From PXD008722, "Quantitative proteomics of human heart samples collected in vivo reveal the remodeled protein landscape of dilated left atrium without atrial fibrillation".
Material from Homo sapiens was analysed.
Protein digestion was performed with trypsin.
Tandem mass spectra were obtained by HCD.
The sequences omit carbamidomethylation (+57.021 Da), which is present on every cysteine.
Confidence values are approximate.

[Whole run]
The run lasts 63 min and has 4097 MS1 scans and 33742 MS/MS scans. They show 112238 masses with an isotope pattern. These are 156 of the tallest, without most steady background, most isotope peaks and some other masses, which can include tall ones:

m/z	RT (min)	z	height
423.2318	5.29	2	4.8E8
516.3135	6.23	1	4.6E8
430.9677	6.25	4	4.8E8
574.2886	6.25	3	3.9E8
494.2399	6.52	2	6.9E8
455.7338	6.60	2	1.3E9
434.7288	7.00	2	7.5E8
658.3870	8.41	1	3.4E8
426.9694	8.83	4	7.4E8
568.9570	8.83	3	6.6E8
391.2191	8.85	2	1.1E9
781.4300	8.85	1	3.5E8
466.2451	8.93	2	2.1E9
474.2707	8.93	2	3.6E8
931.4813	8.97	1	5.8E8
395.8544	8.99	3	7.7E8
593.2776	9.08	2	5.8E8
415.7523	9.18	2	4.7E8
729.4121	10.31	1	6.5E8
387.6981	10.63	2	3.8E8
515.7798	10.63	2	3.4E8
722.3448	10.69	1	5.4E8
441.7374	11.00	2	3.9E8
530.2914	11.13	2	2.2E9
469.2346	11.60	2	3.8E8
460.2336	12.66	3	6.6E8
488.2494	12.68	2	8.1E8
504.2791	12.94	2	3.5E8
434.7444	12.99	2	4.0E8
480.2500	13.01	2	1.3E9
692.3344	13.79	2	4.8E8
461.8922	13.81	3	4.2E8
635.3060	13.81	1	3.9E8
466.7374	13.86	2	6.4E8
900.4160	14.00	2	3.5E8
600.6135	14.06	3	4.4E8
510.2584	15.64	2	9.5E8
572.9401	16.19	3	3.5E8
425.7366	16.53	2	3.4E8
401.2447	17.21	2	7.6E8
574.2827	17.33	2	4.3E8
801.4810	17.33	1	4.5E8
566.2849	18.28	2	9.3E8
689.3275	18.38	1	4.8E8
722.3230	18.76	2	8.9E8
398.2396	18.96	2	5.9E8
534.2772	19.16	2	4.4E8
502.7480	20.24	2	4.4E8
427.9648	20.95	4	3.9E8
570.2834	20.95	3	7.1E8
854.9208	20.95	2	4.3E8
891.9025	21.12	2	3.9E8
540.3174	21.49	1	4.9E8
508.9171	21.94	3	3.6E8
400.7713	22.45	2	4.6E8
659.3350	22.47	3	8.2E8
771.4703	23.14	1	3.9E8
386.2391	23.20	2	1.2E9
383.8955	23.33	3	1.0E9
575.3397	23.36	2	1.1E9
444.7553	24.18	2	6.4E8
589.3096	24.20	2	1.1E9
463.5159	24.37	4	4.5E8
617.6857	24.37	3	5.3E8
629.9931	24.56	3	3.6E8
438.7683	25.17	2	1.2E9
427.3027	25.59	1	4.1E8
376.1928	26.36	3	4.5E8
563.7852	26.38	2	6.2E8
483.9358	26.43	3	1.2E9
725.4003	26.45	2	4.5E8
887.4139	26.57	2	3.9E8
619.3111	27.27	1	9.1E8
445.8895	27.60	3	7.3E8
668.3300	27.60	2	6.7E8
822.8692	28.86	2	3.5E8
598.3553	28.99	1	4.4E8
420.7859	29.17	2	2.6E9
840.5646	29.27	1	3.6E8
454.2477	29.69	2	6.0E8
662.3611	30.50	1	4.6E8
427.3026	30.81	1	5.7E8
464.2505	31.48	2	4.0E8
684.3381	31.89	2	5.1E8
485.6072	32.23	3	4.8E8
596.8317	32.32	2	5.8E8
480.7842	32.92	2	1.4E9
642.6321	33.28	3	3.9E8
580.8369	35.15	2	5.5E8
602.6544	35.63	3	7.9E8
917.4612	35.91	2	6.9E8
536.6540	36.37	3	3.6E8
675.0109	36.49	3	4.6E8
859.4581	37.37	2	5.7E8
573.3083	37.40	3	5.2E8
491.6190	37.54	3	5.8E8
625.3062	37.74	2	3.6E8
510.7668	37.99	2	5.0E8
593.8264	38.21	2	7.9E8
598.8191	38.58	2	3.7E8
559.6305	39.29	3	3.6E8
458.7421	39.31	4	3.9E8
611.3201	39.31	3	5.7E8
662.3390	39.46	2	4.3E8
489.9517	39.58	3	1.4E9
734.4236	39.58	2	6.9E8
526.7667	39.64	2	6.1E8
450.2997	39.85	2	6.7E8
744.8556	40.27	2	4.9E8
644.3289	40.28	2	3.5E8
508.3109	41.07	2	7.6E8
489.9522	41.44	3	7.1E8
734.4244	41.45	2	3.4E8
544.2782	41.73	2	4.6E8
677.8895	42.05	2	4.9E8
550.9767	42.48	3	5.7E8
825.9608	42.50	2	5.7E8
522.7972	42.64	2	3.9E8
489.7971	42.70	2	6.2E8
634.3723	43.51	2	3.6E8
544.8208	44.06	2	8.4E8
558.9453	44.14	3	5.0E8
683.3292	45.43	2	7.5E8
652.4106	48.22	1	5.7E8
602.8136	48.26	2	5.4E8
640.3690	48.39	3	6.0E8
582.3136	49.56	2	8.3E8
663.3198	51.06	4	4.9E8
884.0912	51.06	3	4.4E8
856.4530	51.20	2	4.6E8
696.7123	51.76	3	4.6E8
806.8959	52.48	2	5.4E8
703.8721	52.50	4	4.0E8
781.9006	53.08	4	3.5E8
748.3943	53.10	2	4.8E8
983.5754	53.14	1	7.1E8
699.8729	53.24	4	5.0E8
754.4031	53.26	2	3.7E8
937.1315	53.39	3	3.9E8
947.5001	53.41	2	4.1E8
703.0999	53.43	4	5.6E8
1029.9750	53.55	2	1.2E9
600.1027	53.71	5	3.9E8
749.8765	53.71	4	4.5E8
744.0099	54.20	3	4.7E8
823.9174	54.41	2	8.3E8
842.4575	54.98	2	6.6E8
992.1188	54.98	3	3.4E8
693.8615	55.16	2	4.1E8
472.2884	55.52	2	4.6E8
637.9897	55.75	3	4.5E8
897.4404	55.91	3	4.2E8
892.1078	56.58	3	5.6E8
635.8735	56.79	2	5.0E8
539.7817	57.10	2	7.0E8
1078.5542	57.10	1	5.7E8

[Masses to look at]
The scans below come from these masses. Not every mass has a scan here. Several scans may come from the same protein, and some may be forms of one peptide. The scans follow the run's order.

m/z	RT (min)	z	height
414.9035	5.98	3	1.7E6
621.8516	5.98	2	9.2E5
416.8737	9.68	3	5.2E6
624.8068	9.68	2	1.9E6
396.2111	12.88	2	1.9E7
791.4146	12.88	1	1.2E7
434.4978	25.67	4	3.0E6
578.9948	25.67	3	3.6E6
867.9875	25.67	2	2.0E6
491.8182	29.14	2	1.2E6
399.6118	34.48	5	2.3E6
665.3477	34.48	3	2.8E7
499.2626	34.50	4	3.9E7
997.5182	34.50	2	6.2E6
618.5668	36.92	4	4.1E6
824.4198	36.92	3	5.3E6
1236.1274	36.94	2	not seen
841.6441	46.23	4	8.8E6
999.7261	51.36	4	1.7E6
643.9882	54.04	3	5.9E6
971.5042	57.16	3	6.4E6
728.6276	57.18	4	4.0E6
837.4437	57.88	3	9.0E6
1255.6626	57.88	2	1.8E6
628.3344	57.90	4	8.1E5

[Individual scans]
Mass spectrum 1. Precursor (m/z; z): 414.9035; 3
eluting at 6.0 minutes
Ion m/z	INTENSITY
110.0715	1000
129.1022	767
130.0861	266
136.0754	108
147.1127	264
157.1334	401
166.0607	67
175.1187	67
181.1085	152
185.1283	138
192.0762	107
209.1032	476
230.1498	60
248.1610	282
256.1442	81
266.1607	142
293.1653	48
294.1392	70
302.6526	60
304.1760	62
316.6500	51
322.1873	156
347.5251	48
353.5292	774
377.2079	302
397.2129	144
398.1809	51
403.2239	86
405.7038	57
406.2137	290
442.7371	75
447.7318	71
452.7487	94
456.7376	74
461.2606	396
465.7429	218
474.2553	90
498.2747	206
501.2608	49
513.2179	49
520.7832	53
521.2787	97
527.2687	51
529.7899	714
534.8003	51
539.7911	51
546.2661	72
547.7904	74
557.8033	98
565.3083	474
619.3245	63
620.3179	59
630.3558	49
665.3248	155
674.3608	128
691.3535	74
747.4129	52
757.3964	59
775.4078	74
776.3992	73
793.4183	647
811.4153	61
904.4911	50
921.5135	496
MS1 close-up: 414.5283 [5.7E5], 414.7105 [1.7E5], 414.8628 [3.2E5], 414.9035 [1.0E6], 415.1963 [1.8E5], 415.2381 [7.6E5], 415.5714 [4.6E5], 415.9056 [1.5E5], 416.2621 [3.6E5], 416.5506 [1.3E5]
Peaks accounted for: {"y1 +K": 147.1127, "y2 +T": 248.1610, "y4 +PE": 474.2553, "y5 +R": 630.3558, "y6 +Y": 793.4183, "y6^2": 397.2129, "y7 +K": 921.5135, "y7^2": 461.2606, "y8^2 +H": 529.7899, "y8^3": 353.5292, "y9^2 +A": 565.3083, "y9^3": 377.2079, "b2 +LA": 185.1283, "b3 +H": 322.1873, "b8^2": 498.2747, "y1-H2O": 129.1022, "y1-NH3": 130.0861, "y2-H2O": 230.1498, "y6-H2O": 775.4078, "y6-NH3": 776.3992, "y7-NH3": 904.4911, "y7-NH3^2": 452.7487, "y8-H2O^2": 520.7832, "y8-NH3^2": 521.2787, "b3-H2O": 304.1760, "b9-H2O^2": 539.7911, "a2": 157.1334, "int AH-CO": 181.1085, "int AH": 209.1032, "int HK": 266.1607, "int YRPE": 546.2661, "Imm-H": 110.0715, "Imm-Y": 136.0754}
Rank 1: LAHKYRPETK, near certain, 99%

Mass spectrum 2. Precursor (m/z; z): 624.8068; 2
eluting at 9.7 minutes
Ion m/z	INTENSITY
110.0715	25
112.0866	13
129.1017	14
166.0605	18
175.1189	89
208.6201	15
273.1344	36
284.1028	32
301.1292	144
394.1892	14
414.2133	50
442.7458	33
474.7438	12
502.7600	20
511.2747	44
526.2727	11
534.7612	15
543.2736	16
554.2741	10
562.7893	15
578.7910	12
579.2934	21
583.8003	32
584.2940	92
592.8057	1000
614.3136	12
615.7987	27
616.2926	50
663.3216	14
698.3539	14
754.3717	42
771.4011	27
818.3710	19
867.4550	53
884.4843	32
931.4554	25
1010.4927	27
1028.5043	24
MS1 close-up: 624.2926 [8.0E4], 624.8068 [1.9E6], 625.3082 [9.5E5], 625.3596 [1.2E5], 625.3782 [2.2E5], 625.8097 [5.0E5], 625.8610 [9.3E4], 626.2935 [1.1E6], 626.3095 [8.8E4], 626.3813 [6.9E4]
Peaks accounted for: {"y1 +R": 175.1189, "y7^2": 474.7438, "y8^2 +H": 543.2736, "b2 +YH": 301.1292, "b3 +L": 414.2133, "y4-NH3": 614.3136, "y6-CH4SO": 771.4011, "y6-NH3": 818.3710, "y7-CH4SO": 884.4843, "y7-NH3": 931.4554, "y7-CH4SO^2": 442.7458, "y8-CH4SO^2": 511.2747, "y8-NH3^2": 534.7612, "b5-CH4SO": 554.2741, "b8-CH4SO": 1010.4927, "a2": 273.1344, "prec-CH4SO^2": 592.8057, "prec-H2O^2": 615.7987, "prec-NH3^2": 616.2926, "Imm-H": 110.0715, "Imm-R-NH3": 112.0866}
Rank 1: YHLGM(+15.99)YHRR, near certain, 99%

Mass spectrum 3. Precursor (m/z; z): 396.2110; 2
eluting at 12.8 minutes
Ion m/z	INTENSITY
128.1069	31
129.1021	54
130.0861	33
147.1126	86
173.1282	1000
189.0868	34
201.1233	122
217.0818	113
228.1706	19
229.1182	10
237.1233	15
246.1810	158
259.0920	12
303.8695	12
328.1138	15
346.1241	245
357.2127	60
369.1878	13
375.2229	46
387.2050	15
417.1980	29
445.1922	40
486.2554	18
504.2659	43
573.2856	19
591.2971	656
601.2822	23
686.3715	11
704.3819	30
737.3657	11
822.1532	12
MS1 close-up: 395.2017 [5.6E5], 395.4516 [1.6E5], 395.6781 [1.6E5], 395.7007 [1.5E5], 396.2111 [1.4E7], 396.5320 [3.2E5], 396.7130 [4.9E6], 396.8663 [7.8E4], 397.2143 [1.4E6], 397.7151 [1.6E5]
Peaks accounted for: {"y1 +K": 147.1126, "y2 +V": 246.1810, "y3 +E": 375.2229, "y4 +E": 504.2659, "y5 +S": 591.2971, "y6 +L": 704.3819, "b2 +SL": 201.1233, "b4 +SE": 417.1980, "y1-H2O": 129.1021, "y1-NH3": 130.0861, "y2-H2O": 228.1706, "y3-H2O": 357.2127, "y4-H2O": 486.2554, "y5-H2O": 573.2856, "y6-H2O": 686.3715, "a2": 173.1282, "prec-H2O^2": 387.2050, "int SE-CO": 189.0868, "int SE": 217.0818, "int EV": 229.1182, "int EE": 259.0920, "int SEE-H2O": 328.1138, "int SEE": 346.1241, "int SEEV": 445.1922}
Rank 1: SLSEEVK, near certain, 99%

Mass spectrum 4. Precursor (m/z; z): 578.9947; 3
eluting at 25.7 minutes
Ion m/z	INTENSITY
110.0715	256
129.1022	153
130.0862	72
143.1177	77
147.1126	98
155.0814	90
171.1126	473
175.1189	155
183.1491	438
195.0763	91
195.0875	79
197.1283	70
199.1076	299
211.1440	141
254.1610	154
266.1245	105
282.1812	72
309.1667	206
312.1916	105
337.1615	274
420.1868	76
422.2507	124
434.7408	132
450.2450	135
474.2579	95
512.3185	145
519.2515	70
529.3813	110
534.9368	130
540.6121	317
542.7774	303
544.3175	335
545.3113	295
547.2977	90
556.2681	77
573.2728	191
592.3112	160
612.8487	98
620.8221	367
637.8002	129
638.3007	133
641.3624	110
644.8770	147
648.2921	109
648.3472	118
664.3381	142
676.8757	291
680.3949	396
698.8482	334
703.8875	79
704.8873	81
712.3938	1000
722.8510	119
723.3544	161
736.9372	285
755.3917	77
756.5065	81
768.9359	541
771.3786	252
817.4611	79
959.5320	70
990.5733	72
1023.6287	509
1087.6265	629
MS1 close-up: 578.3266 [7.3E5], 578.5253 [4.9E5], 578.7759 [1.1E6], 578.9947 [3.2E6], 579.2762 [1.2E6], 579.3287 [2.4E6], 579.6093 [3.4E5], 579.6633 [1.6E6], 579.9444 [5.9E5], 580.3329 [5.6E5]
Peaks accounted for: {"y1 +K": 147.1126, "y4 +LLR": 529.3813, "y6 +NL": 756.5065, "y8 +SM(+15.99)": 990.5733, "y9 +P": 1087.6265, "y9^2": 544.3175, "y10^2 +H": 612.8487, "y11^2 +G": 641.3624, "y12^2 +A": 676.8757, "y13^2 +A": 712.3938, "y14^2 +I": 768.9359, "y15^2 +P": 817.4611, "y15^3": 545.3113, "b2 +TP": 199.1076, "b3 +I": 312.1916, "b7": 648.3472, "y1-H2O": 129.1022, "y1-NH3": 130.0862, "y9-CH4SO": 1023.6287, "y9-CH4SO^2": 512.3185, "y12-CH4SO^2": 644.8770, "y13-CH4SO^2": 680.3949, "y13-NH3^2": 703.8875, "y14-CH4SO^2": 736.9372, "a2": 171.1126, "int AGH": 266.1245, "int PIA": 282.1812, "int AAGH": 337.1615, "int PIAAGH": 547.2977, "Imm-H": 110.0715}
Rank 1: TPIAAGHPSM(+15.99)NLLLRK, near certain, 99%

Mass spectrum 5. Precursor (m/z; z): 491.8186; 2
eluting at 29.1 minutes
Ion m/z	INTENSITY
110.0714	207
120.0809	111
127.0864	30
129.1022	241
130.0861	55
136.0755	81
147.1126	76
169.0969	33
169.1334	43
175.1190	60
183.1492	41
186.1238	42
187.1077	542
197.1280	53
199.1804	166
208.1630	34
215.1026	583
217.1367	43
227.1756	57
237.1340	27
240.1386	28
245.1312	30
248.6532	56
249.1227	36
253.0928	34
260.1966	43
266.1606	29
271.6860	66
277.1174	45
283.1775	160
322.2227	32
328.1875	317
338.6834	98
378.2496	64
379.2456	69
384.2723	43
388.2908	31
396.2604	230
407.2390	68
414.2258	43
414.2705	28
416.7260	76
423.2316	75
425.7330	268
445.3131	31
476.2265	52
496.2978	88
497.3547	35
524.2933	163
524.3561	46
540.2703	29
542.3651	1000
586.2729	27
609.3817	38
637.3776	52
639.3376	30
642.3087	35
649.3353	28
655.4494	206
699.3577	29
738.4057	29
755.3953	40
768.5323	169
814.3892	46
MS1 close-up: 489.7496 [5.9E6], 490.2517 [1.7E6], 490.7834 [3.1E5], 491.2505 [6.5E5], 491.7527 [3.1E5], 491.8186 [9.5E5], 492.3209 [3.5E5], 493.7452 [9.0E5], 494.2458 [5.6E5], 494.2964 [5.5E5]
Peaks accounted for: {"y1 +K": 147.1126, "y2 +L": 260.1966, "y3 +K": 388.2908, "y4 +G": 445.3131, "y5 +P": 542.3651, "y5^2": 271.6860, "y6 +I": 655.4494, "y7 +L": 768.5323, "b2 +DV": 215.1026, "b3 +L": 328.1875, "y1-H2O": 129.1022, "y1-NH3": 130.0861, "a2": 187.1077, "int GK": 186.1238, "int LI-CO": 199.1804, "int LI": 227.1756, "int PGK": 283.1775, "int IPGK": 396.2604}
Rank 1: DVLIPGKLK, near certain, 99%

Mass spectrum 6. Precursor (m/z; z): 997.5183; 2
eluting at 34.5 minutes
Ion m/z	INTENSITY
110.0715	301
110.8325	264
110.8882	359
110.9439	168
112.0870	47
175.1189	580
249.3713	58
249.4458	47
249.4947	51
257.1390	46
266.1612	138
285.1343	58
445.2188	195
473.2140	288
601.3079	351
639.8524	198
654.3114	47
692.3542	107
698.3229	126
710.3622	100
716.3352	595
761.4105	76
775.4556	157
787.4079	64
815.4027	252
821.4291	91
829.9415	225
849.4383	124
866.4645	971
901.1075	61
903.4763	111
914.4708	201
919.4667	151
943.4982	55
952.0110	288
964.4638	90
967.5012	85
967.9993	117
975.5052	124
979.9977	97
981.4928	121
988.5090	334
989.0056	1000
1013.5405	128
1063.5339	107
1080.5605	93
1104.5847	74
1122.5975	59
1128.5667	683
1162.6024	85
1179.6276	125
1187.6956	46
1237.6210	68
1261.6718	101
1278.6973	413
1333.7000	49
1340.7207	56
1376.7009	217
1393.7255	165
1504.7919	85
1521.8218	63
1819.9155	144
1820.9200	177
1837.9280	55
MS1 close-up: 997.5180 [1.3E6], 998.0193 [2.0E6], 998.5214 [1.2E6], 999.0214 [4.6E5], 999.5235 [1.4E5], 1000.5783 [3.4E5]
Peaks accounted for: {"y1 +R": 175.1189, "y4 +CYR": 654.3114, "y6 +LV": 866.4645, "y7 +D": 981.4928, "y8 +V": 1080.5605, "y9 +V": 1179.6276, "y10 +V": 1278.6973, "y10^2": 639.8524, "y11 +D": 1393.7255, "y12 +K": 1521.8218, "y12^2": 761.4105, "y13^2 +H": 829.9415, "y14^2 +F": 903.4763, "b4": 473.2140, "b5 +K": 601.3079, "b6 +D": 716.3352, "b7 +V": 815.4027, "b8 +V": 914.4708, "b9 +V": 1013.5405, "b10 +D": 1128.5667, "b12 +LV": 1340.7207, "b15 +CYR": 1819.9155, "y6-NH3": 849.4383, "y7-NH3": 964.4638, "y8-NH3": 1063.5339, "y9-NH3": 1162.6024, "y10-NH3": 1261.6718, "y11-NH3": 1376.7009, "y12-NH3": 1504.7919, "y13-NH3^2": 821.4291, "b6-H2O": 698.3229, "a4": 445.2188, "a7": 787.4079, "prec-H2O^2": 988.5090, "prec-NH3^2": 989.0056, "int FH-CO": 257.1390, "int HK": 266.1612, "int FH": 285.1343, "Imm-H": 110.0715, "Imm-R-NH3": 112.0870, "b15 13C": 1820.9200}
Rank 1: STFHKDVVVDLVCYRR, near certain, 99%

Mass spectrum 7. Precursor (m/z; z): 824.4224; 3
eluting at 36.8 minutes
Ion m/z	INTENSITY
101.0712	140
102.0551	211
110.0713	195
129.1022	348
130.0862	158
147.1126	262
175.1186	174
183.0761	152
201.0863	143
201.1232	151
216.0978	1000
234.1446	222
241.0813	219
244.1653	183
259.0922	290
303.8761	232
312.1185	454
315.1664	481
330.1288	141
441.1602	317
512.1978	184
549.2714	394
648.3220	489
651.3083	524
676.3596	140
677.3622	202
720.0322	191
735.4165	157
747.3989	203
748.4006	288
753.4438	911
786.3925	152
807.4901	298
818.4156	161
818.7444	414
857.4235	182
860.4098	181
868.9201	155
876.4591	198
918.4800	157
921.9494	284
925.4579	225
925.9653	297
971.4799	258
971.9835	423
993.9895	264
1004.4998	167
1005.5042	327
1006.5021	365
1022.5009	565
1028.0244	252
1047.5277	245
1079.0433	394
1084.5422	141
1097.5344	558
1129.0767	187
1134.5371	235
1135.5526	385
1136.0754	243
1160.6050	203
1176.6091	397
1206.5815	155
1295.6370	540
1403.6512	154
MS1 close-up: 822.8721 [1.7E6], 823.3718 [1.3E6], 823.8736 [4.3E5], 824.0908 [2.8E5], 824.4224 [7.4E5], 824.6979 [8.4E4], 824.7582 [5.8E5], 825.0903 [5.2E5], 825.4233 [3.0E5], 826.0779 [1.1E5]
Peaks accounted for: {"y1 +K": 147.1126, "y9": 1097.5344, "y9^2": 549.2714, "y11 +PT": 1295.6370, "y11^2": 648.3220, "y16^2": 868.9201, "y17^2 +L": 925.4579, "y18^2 +H": 993.9895, "y19^2 +G": 1022.5009, "y20^2 +L": 1079.0433, "b2 +TN": 216.0978, "b3 +V": 315.1664, "b7": 735.4165, "b12": 1176.6091, "y1-H2O": 129.1022, "y1-NH3": 130.0862, "y16-NH3^2": 860.4098, "prec-H2O^3": 818.4156, "prec-NH3^3": 818.7444, "Imm-Q": 101.0712, "Imm-H": 110.0713, "y17^2 13C": 925.9653}
Rank 1: TNVLGHLQQGGAPTPFDRNYGTK, very likely, 90%

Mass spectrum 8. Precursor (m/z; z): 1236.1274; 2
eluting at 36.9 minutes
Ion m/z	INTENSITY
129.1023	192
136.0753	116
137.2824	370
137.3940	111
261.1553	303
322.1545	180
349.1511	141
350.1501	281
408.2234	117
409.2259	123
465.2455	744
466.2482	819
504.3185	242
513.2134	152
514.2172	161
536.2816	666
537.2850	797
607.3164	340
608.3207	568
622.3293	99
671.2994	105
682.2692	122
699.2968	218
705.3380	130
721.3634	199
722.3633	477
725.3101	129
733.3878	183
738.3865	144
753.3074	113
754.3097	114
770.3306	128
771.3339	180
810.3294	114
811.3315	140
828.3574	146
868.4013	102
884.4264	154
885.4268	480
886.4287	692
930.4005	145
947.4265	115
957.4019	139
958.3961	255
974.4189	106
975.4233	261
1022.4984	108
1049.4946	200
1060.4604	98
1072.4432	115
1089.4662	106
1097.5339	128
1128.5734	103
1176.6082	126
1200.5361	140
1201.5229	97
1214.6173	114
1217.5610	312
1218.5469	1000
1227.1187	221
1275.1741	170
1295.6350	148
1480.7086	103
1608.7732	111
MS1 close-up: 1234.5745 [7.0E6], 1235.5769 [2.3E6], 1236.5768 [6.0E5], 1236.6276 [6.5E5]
Same neutral mass as scan 7, in a different charge state and at about the same time. The peaks in common include scan 7's b12, y9, y11 and y19^2.
Peaks accounted for: {"y6": 738.3865, "y9 +PFD": 1097.5339, "y11 +PT": 1295.6350, "y14 +GGA": 1480.7086, "y15 +Q": 1608.7732, "y19^2": 1022.4984, "y21^2 +VL": 1128.5734, "b6": 622.3293, "b12": 1176.6082, "y1-H2O": 129.1023, "y6-NH3": 721.3634, "prec-H2O^2": 1227.1187, "Imm-Y": 136.0753}
Rank 1: TNVLGHLQQGGAPTPFDRNYGTK, very likely, 90%

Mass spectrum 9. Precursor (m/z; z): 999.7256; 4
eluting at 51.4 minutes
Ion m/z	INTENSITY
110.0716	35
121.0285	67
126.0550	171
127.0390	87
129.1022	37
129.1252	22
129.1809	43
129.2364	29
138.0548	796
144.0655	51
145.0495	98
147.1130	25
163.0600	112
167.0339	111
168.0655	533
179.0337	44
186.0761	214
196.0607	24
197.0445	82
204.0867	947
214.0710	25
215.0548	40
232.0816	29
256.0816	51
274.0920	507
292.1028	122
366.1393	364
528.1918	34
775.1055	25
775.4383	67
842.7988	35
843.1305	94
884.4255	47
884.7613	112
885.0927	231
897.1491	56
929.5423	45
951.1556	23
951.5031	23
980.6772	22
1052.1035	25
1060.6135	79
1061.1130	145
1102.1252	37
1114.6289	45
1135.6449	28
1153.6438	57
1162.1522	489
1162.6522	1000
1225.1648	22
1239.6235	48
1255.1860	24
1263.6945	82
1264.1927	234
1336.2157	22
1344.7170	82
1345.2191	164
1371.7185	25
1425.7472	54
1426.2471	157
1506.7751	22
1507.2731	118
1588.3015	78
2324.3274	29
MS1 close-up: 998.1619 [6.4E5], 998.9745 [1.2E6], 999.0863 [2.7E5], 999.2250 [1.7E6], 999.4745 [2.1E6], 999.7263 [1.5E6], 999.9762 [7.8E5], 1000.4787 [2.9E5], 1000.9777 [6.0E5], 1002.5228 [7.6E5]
Peaks accounted for: none
Rank 1: none found

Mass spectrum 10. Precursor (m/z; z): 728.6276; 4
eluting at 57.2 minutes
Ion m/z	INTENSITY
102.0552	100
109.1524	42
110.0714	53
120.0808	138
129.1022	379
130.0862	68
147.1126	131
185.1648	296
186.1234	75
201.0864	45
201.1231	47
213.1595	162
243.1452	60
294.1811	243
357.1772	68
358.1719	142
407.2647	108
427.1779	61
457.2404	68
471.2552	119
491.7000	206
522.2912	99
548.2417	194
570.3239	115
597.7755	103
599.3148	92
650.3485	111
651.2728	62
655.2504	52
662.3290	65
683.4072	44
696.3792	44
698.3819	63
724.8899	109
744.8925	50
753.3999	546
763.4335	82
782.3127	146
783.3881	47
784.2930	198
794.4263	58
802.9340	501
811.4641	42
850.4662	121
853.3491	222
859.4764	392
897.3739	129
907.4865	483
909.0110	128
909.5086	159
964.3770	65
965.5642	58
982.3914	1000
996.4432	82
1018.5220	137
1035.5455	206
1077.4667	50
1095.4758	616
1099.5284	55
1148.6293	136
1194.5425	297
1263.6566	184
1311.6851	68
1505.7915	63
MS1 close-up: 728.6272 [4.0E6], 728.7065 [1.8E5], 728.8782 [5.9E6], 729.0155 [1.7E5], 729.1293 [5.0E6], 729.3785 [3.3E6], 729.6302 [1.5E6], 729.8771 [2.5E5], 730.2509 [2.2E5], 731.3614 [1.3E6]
Peaks accounted for: {"y1 +K": 147.1126, "y2 +F": 294.1811, "y3 +I": 407.2647, "y4 +D": 522.2912, "y5 +Q": 650.3485, "y6 +L": 763.4335, "y7 +S": 850.4662, "y8 +G": 907.4865, "y9 +Q": 1035.5455, "y10 +I": 1148.6293, "y11 +D": 1263.6566, "y12^2 +K": 696.3792, "y13^2 +G": 724.8899, "y14 +G": 1505.7915, "y14^2": 753.3999, "y15^2 +V": 802.9340, "y16^2 +I": 859.4764, "y17^2 +V": 909.0110, "b6": 651.2728, "b7 +M": 782.3127, "b8 +A": 853.3491, "b8^2": 427.1779, "b9 +E": 982.3914, "b9^2": 491.7000, "b10 +L": 1095.4758, "b10^2": 548.2417, "b11 +V": 1194.5425, "b11^2": 597.7755, "y1-H2O": 129.1022, "y1-NH3": 130.0862, "y9-NH3": 1018.5220, "y14-NH3^2": 744.8925, "y15-NH3^2": 794.4263, "b9-H2O": 964.3770, "b10-H2O": 1077.4667, "int LV-CO": 185.1648, "int GK": 186.1234, "int AE": 201.0864, "int SL": 201.1231, "int LV": 213.1595, "int GGK": 243.1452, "int DIQ": 357.1772, "int GGKD": 358.1719, "Imm-E": 102.0552, "Imm-H": 110.0714, "Imm-F": 120.0808, "y17^2 13C": 909.5086}
Rank 1: TPHAEDMAELVIVGGKDIQGSLQDIFK, near certain, 99%

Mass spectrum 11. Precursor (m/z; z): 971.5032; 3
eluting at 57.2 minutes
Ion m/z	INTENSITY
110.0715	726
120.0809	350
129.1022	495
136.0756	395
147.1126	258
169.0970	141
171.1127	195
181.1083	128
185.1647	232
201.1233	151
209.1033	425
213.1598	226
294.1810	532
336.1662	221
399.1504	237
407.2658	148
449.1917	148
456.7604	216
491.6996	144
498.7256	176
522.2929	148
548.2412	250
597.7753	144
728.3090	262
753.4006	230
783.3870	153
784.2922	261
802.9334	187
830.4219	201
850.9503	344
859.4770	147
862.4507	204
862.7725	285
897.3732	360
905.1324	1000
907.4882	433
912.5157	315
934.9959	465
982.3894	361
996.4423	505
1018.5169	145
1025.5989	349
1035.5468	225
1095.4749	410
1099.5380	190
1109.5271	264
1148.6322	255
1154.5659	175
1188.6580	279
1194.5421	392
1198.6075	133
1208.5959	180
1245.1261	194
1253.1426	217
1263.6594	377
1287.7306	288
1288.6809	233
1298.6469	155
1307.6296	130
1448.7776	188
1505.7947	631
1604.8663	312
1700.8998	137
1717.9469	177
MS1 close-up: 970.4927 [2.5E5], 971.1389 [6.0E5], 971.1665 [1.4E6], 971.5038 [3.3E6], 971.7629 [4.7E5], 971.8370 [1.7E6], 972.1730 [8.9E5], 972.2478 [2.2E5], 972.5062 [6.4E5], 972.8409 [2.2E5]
Peaks accounted for: {"y1 +K": 147.1126, "y2 +F": 294.1810, "y3 +I": 407.2658, "y4 +D": 522.2929, "y8": 907.4882, "y9 +Q": 1035.5468, "y10 +I": 1148.6322, "y11 +D": 1263.6594, "y13 +GK": 1448.7776, "y14 +G": 1505.7947, "y14^2": 753.4006, "y15 +V": 1604.8663, "y15^2": 802.9334, "y16 +I": 1717.9469, "y16^2": 859.4770, "y25^3": 905.1324, "b3 +TPH": 336.1662, "b9": 982.3894, "b9^2": 491.6996, "b10 +L": 1095.4749, "b10^2": 548.2412, "b11 +V": 1194.5421, "b11^2": 597.7753, "b12 +I": 1307.6296, "y1-H2O": 129.1022, "y9-NH3": 1018.5169, "a2": 171.1127, "int HA-CO": 181.1083, "int LV-CO": 185.1647, "int SL": 201.1233, "int HA": 209.1033, "int LV": 213.1598, "Imm-H": 110.0715, "Imm-F": 120.0809}
Rank 1: TPHAEDMAELVIVGGKDIQGSLQDIFK via the M+1 peak, near certain, 99%

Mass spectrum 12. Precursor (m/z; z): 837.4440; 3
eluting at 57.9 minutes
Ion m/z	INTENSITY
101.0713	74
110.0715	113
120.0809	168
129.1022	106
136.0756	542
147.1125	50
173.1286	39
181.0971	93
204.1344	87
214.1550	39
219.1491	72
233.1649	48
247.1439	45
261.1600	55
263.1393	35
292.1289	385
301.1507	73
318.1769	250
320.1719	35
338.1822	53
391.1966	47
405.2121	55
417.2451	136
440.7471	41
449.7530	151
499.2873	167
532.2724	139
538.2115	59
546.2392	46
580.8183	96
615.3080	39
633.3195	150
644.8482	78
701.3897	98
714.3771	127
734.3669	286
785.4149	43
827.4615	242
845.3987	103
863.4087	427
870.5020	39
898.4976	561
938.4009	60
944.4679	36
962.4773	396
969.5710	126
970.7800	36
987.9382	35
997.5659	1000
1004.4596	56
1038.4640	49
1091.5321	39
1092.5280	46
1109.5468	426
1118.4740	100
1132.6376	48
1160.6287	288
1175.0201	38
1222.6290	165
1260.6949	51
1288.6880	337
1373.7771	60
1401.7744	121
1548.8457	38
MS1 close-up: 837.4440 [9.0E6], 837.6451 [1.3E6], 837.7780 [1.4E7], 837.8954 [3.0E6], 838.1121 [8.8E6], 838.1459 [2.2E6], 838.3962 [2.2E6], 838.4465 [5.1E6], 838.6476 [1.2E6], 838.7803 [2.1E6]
Peaks accounted for: {"y1 +K": 147.1125, "y2 +G": 204.1344, "y3 +N": 318.1769, "y4 +V": 417.2451, "y5 +D": 532.2724, "y6 +T": 633.3195, "y7 +T": 734.3669, "y8 +E": 863.4087, "y9 +V": 962.4773, "y10 +F": 1109.5468, "y11 +L": 1222.6290, "b5": 615.3080, "b6 +V": 714.3771, "b7 +I": 827.4615, "b8 +A": 898.4976, "b8^2": 449.7530, "b9 +V": 997.5659, "b9^2": 499.2873, "b10 +Y": 1160.6287, "b10^2": 580.8183, "b11 +Q": 1288.6880, "b11^2": 644.8482, "b12 +L": 1401.7744, "b12^2": 701.3897, "b13 +F": 1548.8457, "y1-H2O": 129.1022, "y3-NH3": 301.1507, "y8-H2O": 845.3987, "y9-H2O": 944.4679, "y10-H2O": 1091.5321, "y10-NH3": 1092.5280, "b8-H2O^2": 440.7471, "a8": 870.5020, "a9": 969.5710, "a10": 1132.6376, "a11": 1260.6949, "a12": 1373.7771, "int FV-CO": 219.1491, "int LF-CO": 233.1649, "int FV": 247.1439, "int LF": 261.1600, "int VY": 263.1393, "int YQ": 292.1289, "int VYQ": 391.1966, "int YQL": 405.2121, "Imm-Q": 101.0713, "Imm-F": 120.0809, "Imm-Y": 136.0756}
Rank 1: TLDREVIAVYQLFVETTDVNGK, near certain, 99%

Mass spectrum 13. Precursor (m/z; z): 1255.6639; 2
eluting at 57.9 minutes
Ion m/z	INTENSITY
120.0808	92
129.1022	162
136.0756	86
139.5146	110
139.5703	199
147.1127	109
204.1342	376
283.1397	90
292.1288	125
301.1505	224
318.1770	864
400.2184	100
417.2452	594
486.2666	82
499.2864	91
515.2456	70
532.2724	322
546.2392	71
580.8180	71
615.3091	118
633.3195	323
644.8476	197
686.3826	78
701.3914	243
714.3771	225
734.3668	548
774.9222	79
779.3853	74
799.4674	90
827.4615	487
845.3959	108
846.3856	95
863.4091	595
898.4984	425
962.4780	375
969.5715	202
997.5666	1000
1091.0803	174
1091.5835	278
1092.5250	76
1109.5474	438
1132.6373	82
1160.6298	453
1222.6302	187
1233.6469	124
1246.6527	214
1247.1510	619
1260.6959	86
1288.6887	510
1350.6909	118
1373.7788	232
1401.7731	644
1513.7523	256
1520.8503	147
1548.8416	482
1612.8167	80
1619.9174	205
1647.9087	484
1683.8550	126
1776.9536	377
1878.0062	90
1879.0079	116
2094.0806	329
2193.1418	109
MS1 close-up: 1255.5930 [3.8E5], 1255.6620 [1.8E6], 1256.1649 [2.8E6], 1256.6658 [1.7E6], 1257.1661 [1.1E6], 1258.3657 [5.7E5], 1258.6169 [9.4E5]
Same neutral mass as scan 12, at another charge and at about the same time. The peaks in common include that scan's y4, y5, y6, y7, y8, y9, y10 and y11.
Peaks accounted for: {"y1 +K": 147.1127, "y2 +G": 204.1342, "y3 +N": 318.1770, "y4 +V": 417.2452, "y5 +D": 532.2724, "y6 +T": 633.3195, "y7 +T": 734.3668, "y8 +E": 863.4091, "y9 +V": 962.4780, "y10 +F": 1109.5474, "y11 +L": 1222.6302, "y12 +Q": 1350.6909, "y13 +Y": 1513.7523, "y14 +V": 1612.8167, "y15 +A": 1683.8550, "y19^2": 1091.0803, "b4": 486.2666, "b5 +E": 615.3091, "b6 +V": 714.3771, "b7 +I": 827.4615, "b8 +A": 898.4984, "b9 +V": 997.5666, "b10 +Y": 1160.6298, "b11 +Q": 1288.6887, "b11^2": 644.8476, "b12 +L": 1401.7731, "b12^2": 701.3914, "b13 +F": 1548.8416, "b13^2": 774.9222, "b14 +V": 1647.9087, "b15 +E": 1776.9536, "b16 +T": 1878.0062, "b18 +TD": 2094.0806, "b19 +V": 2193.1418, "y1-H2O": 129.1022, "y3-NH3": 301.1505, "y4-NH3": 400.2184, "y5-NH3": 515.2456, "y8-H2O": 845.3959, "y8-NH3": 846.3856, "y10-NH3": 1092.5250, "a6": 686.3826, "a7": 799.4674, "a9": 969.5715, "a10": 1132.6373, "a11": 1260.6959, "a12": 1373.7788, "a13": 1520.8503, "a14": 1619.9174, "prec-H2O^2": 1246.6527, "prec-NH3^2": 1247.1510, "int YQ": 292.1288, "Imm-F": 120.0808, "Imm-Y": 136.0756, "y19^2 13C": 1091.5835, "b16 13C": 1879.0079}
Rank 1: TLDREVIAVYQLFVETTDVNGK, near certain, 99%

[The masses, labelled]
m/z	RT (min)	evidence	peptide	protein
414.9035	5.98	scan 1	LAHKYRPETK	RPL7A
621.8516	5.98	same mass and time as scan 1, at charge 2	LAHKYRPETK	RPL7A
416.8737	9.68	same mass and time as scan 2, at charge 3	YHLGM(+15.99)YHRR	OGDH
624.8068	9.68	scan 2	YHLGM(+15.99)YHRR	OGDH
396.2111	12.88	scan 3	SLSEEVK	MCEE
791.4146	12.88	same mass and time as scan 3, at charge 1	SLSEEVK	MCEE
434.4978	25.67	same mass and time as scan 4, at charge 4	TPIAAGHPSM(+15.99)NLLLRK	IDH3A
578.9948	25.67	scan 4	TPIAAGHPSM(+15.99)NLLLRK	IDH3A
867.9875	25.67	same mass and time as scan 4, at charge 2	TPIAAGHPSM(+15.99)NLLLRK	IDH3A
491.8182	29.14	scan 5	DVLIPGKLK	ERP44
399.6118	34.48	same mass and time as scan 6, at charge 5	STFHKDVVVDLVCYRR	OGDH
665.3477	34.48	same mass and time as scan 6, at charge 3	STFHKDVVVDLVCYRR	OGDH
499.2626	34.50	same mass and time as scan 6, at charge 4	STFHKDVVVDLVCYRR	OGDH
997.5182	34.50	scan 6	STFHKDVVVDLVCYRR	OGDH
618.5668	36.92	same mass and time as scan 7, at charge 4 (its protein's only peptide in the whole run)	TNVLGHLQQGGAPTPFDRNYGTK	PFKL (rests on one peptide)
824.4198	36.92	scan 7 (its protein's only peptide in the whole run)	TNVLGHLQQGGAPTPFDRNYGTK	PFKL (rests on one peptide)
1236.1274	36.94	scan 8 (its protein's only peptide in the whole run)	TNVLGHLQQGGAPTPFDRNYGTK	PFKL (rests on one peptide)
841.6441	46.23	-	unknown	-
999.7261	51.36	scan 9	unknown	-
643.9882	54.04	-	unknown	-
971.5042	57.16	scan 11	TPHAEDMAELVIVGGKDIQGSLQDIFK via the M+1 peak	CDH13
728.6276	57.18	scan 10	TPHAEDMAELVIVGGKDIQGSLQDIFK	CDH13
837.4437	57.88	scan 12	TLDREVIAVYQLFVETTDVNGK	CDH13
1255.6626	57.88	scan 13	TLDREVIAVYQLFVETTDVNGK	CDH13
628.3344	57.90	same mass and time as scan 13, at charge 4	TLDREVIAVYQLFVETTDVNGK	CDH13

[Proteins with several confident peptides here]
- Scans 2 and 6: 2 peptides of 2-oxoglutarate dehydrogenase complex component E1 (OGDH, Q02218). These scans cover residues 349-357 and 495-510 of its 1023 residues.
- Scans 10, 11, 12 and 13: 2 peptides of Cadherin-13 (CDH13, P55290). These scans cover residues 100-126 and 202-223 of its 713 residues.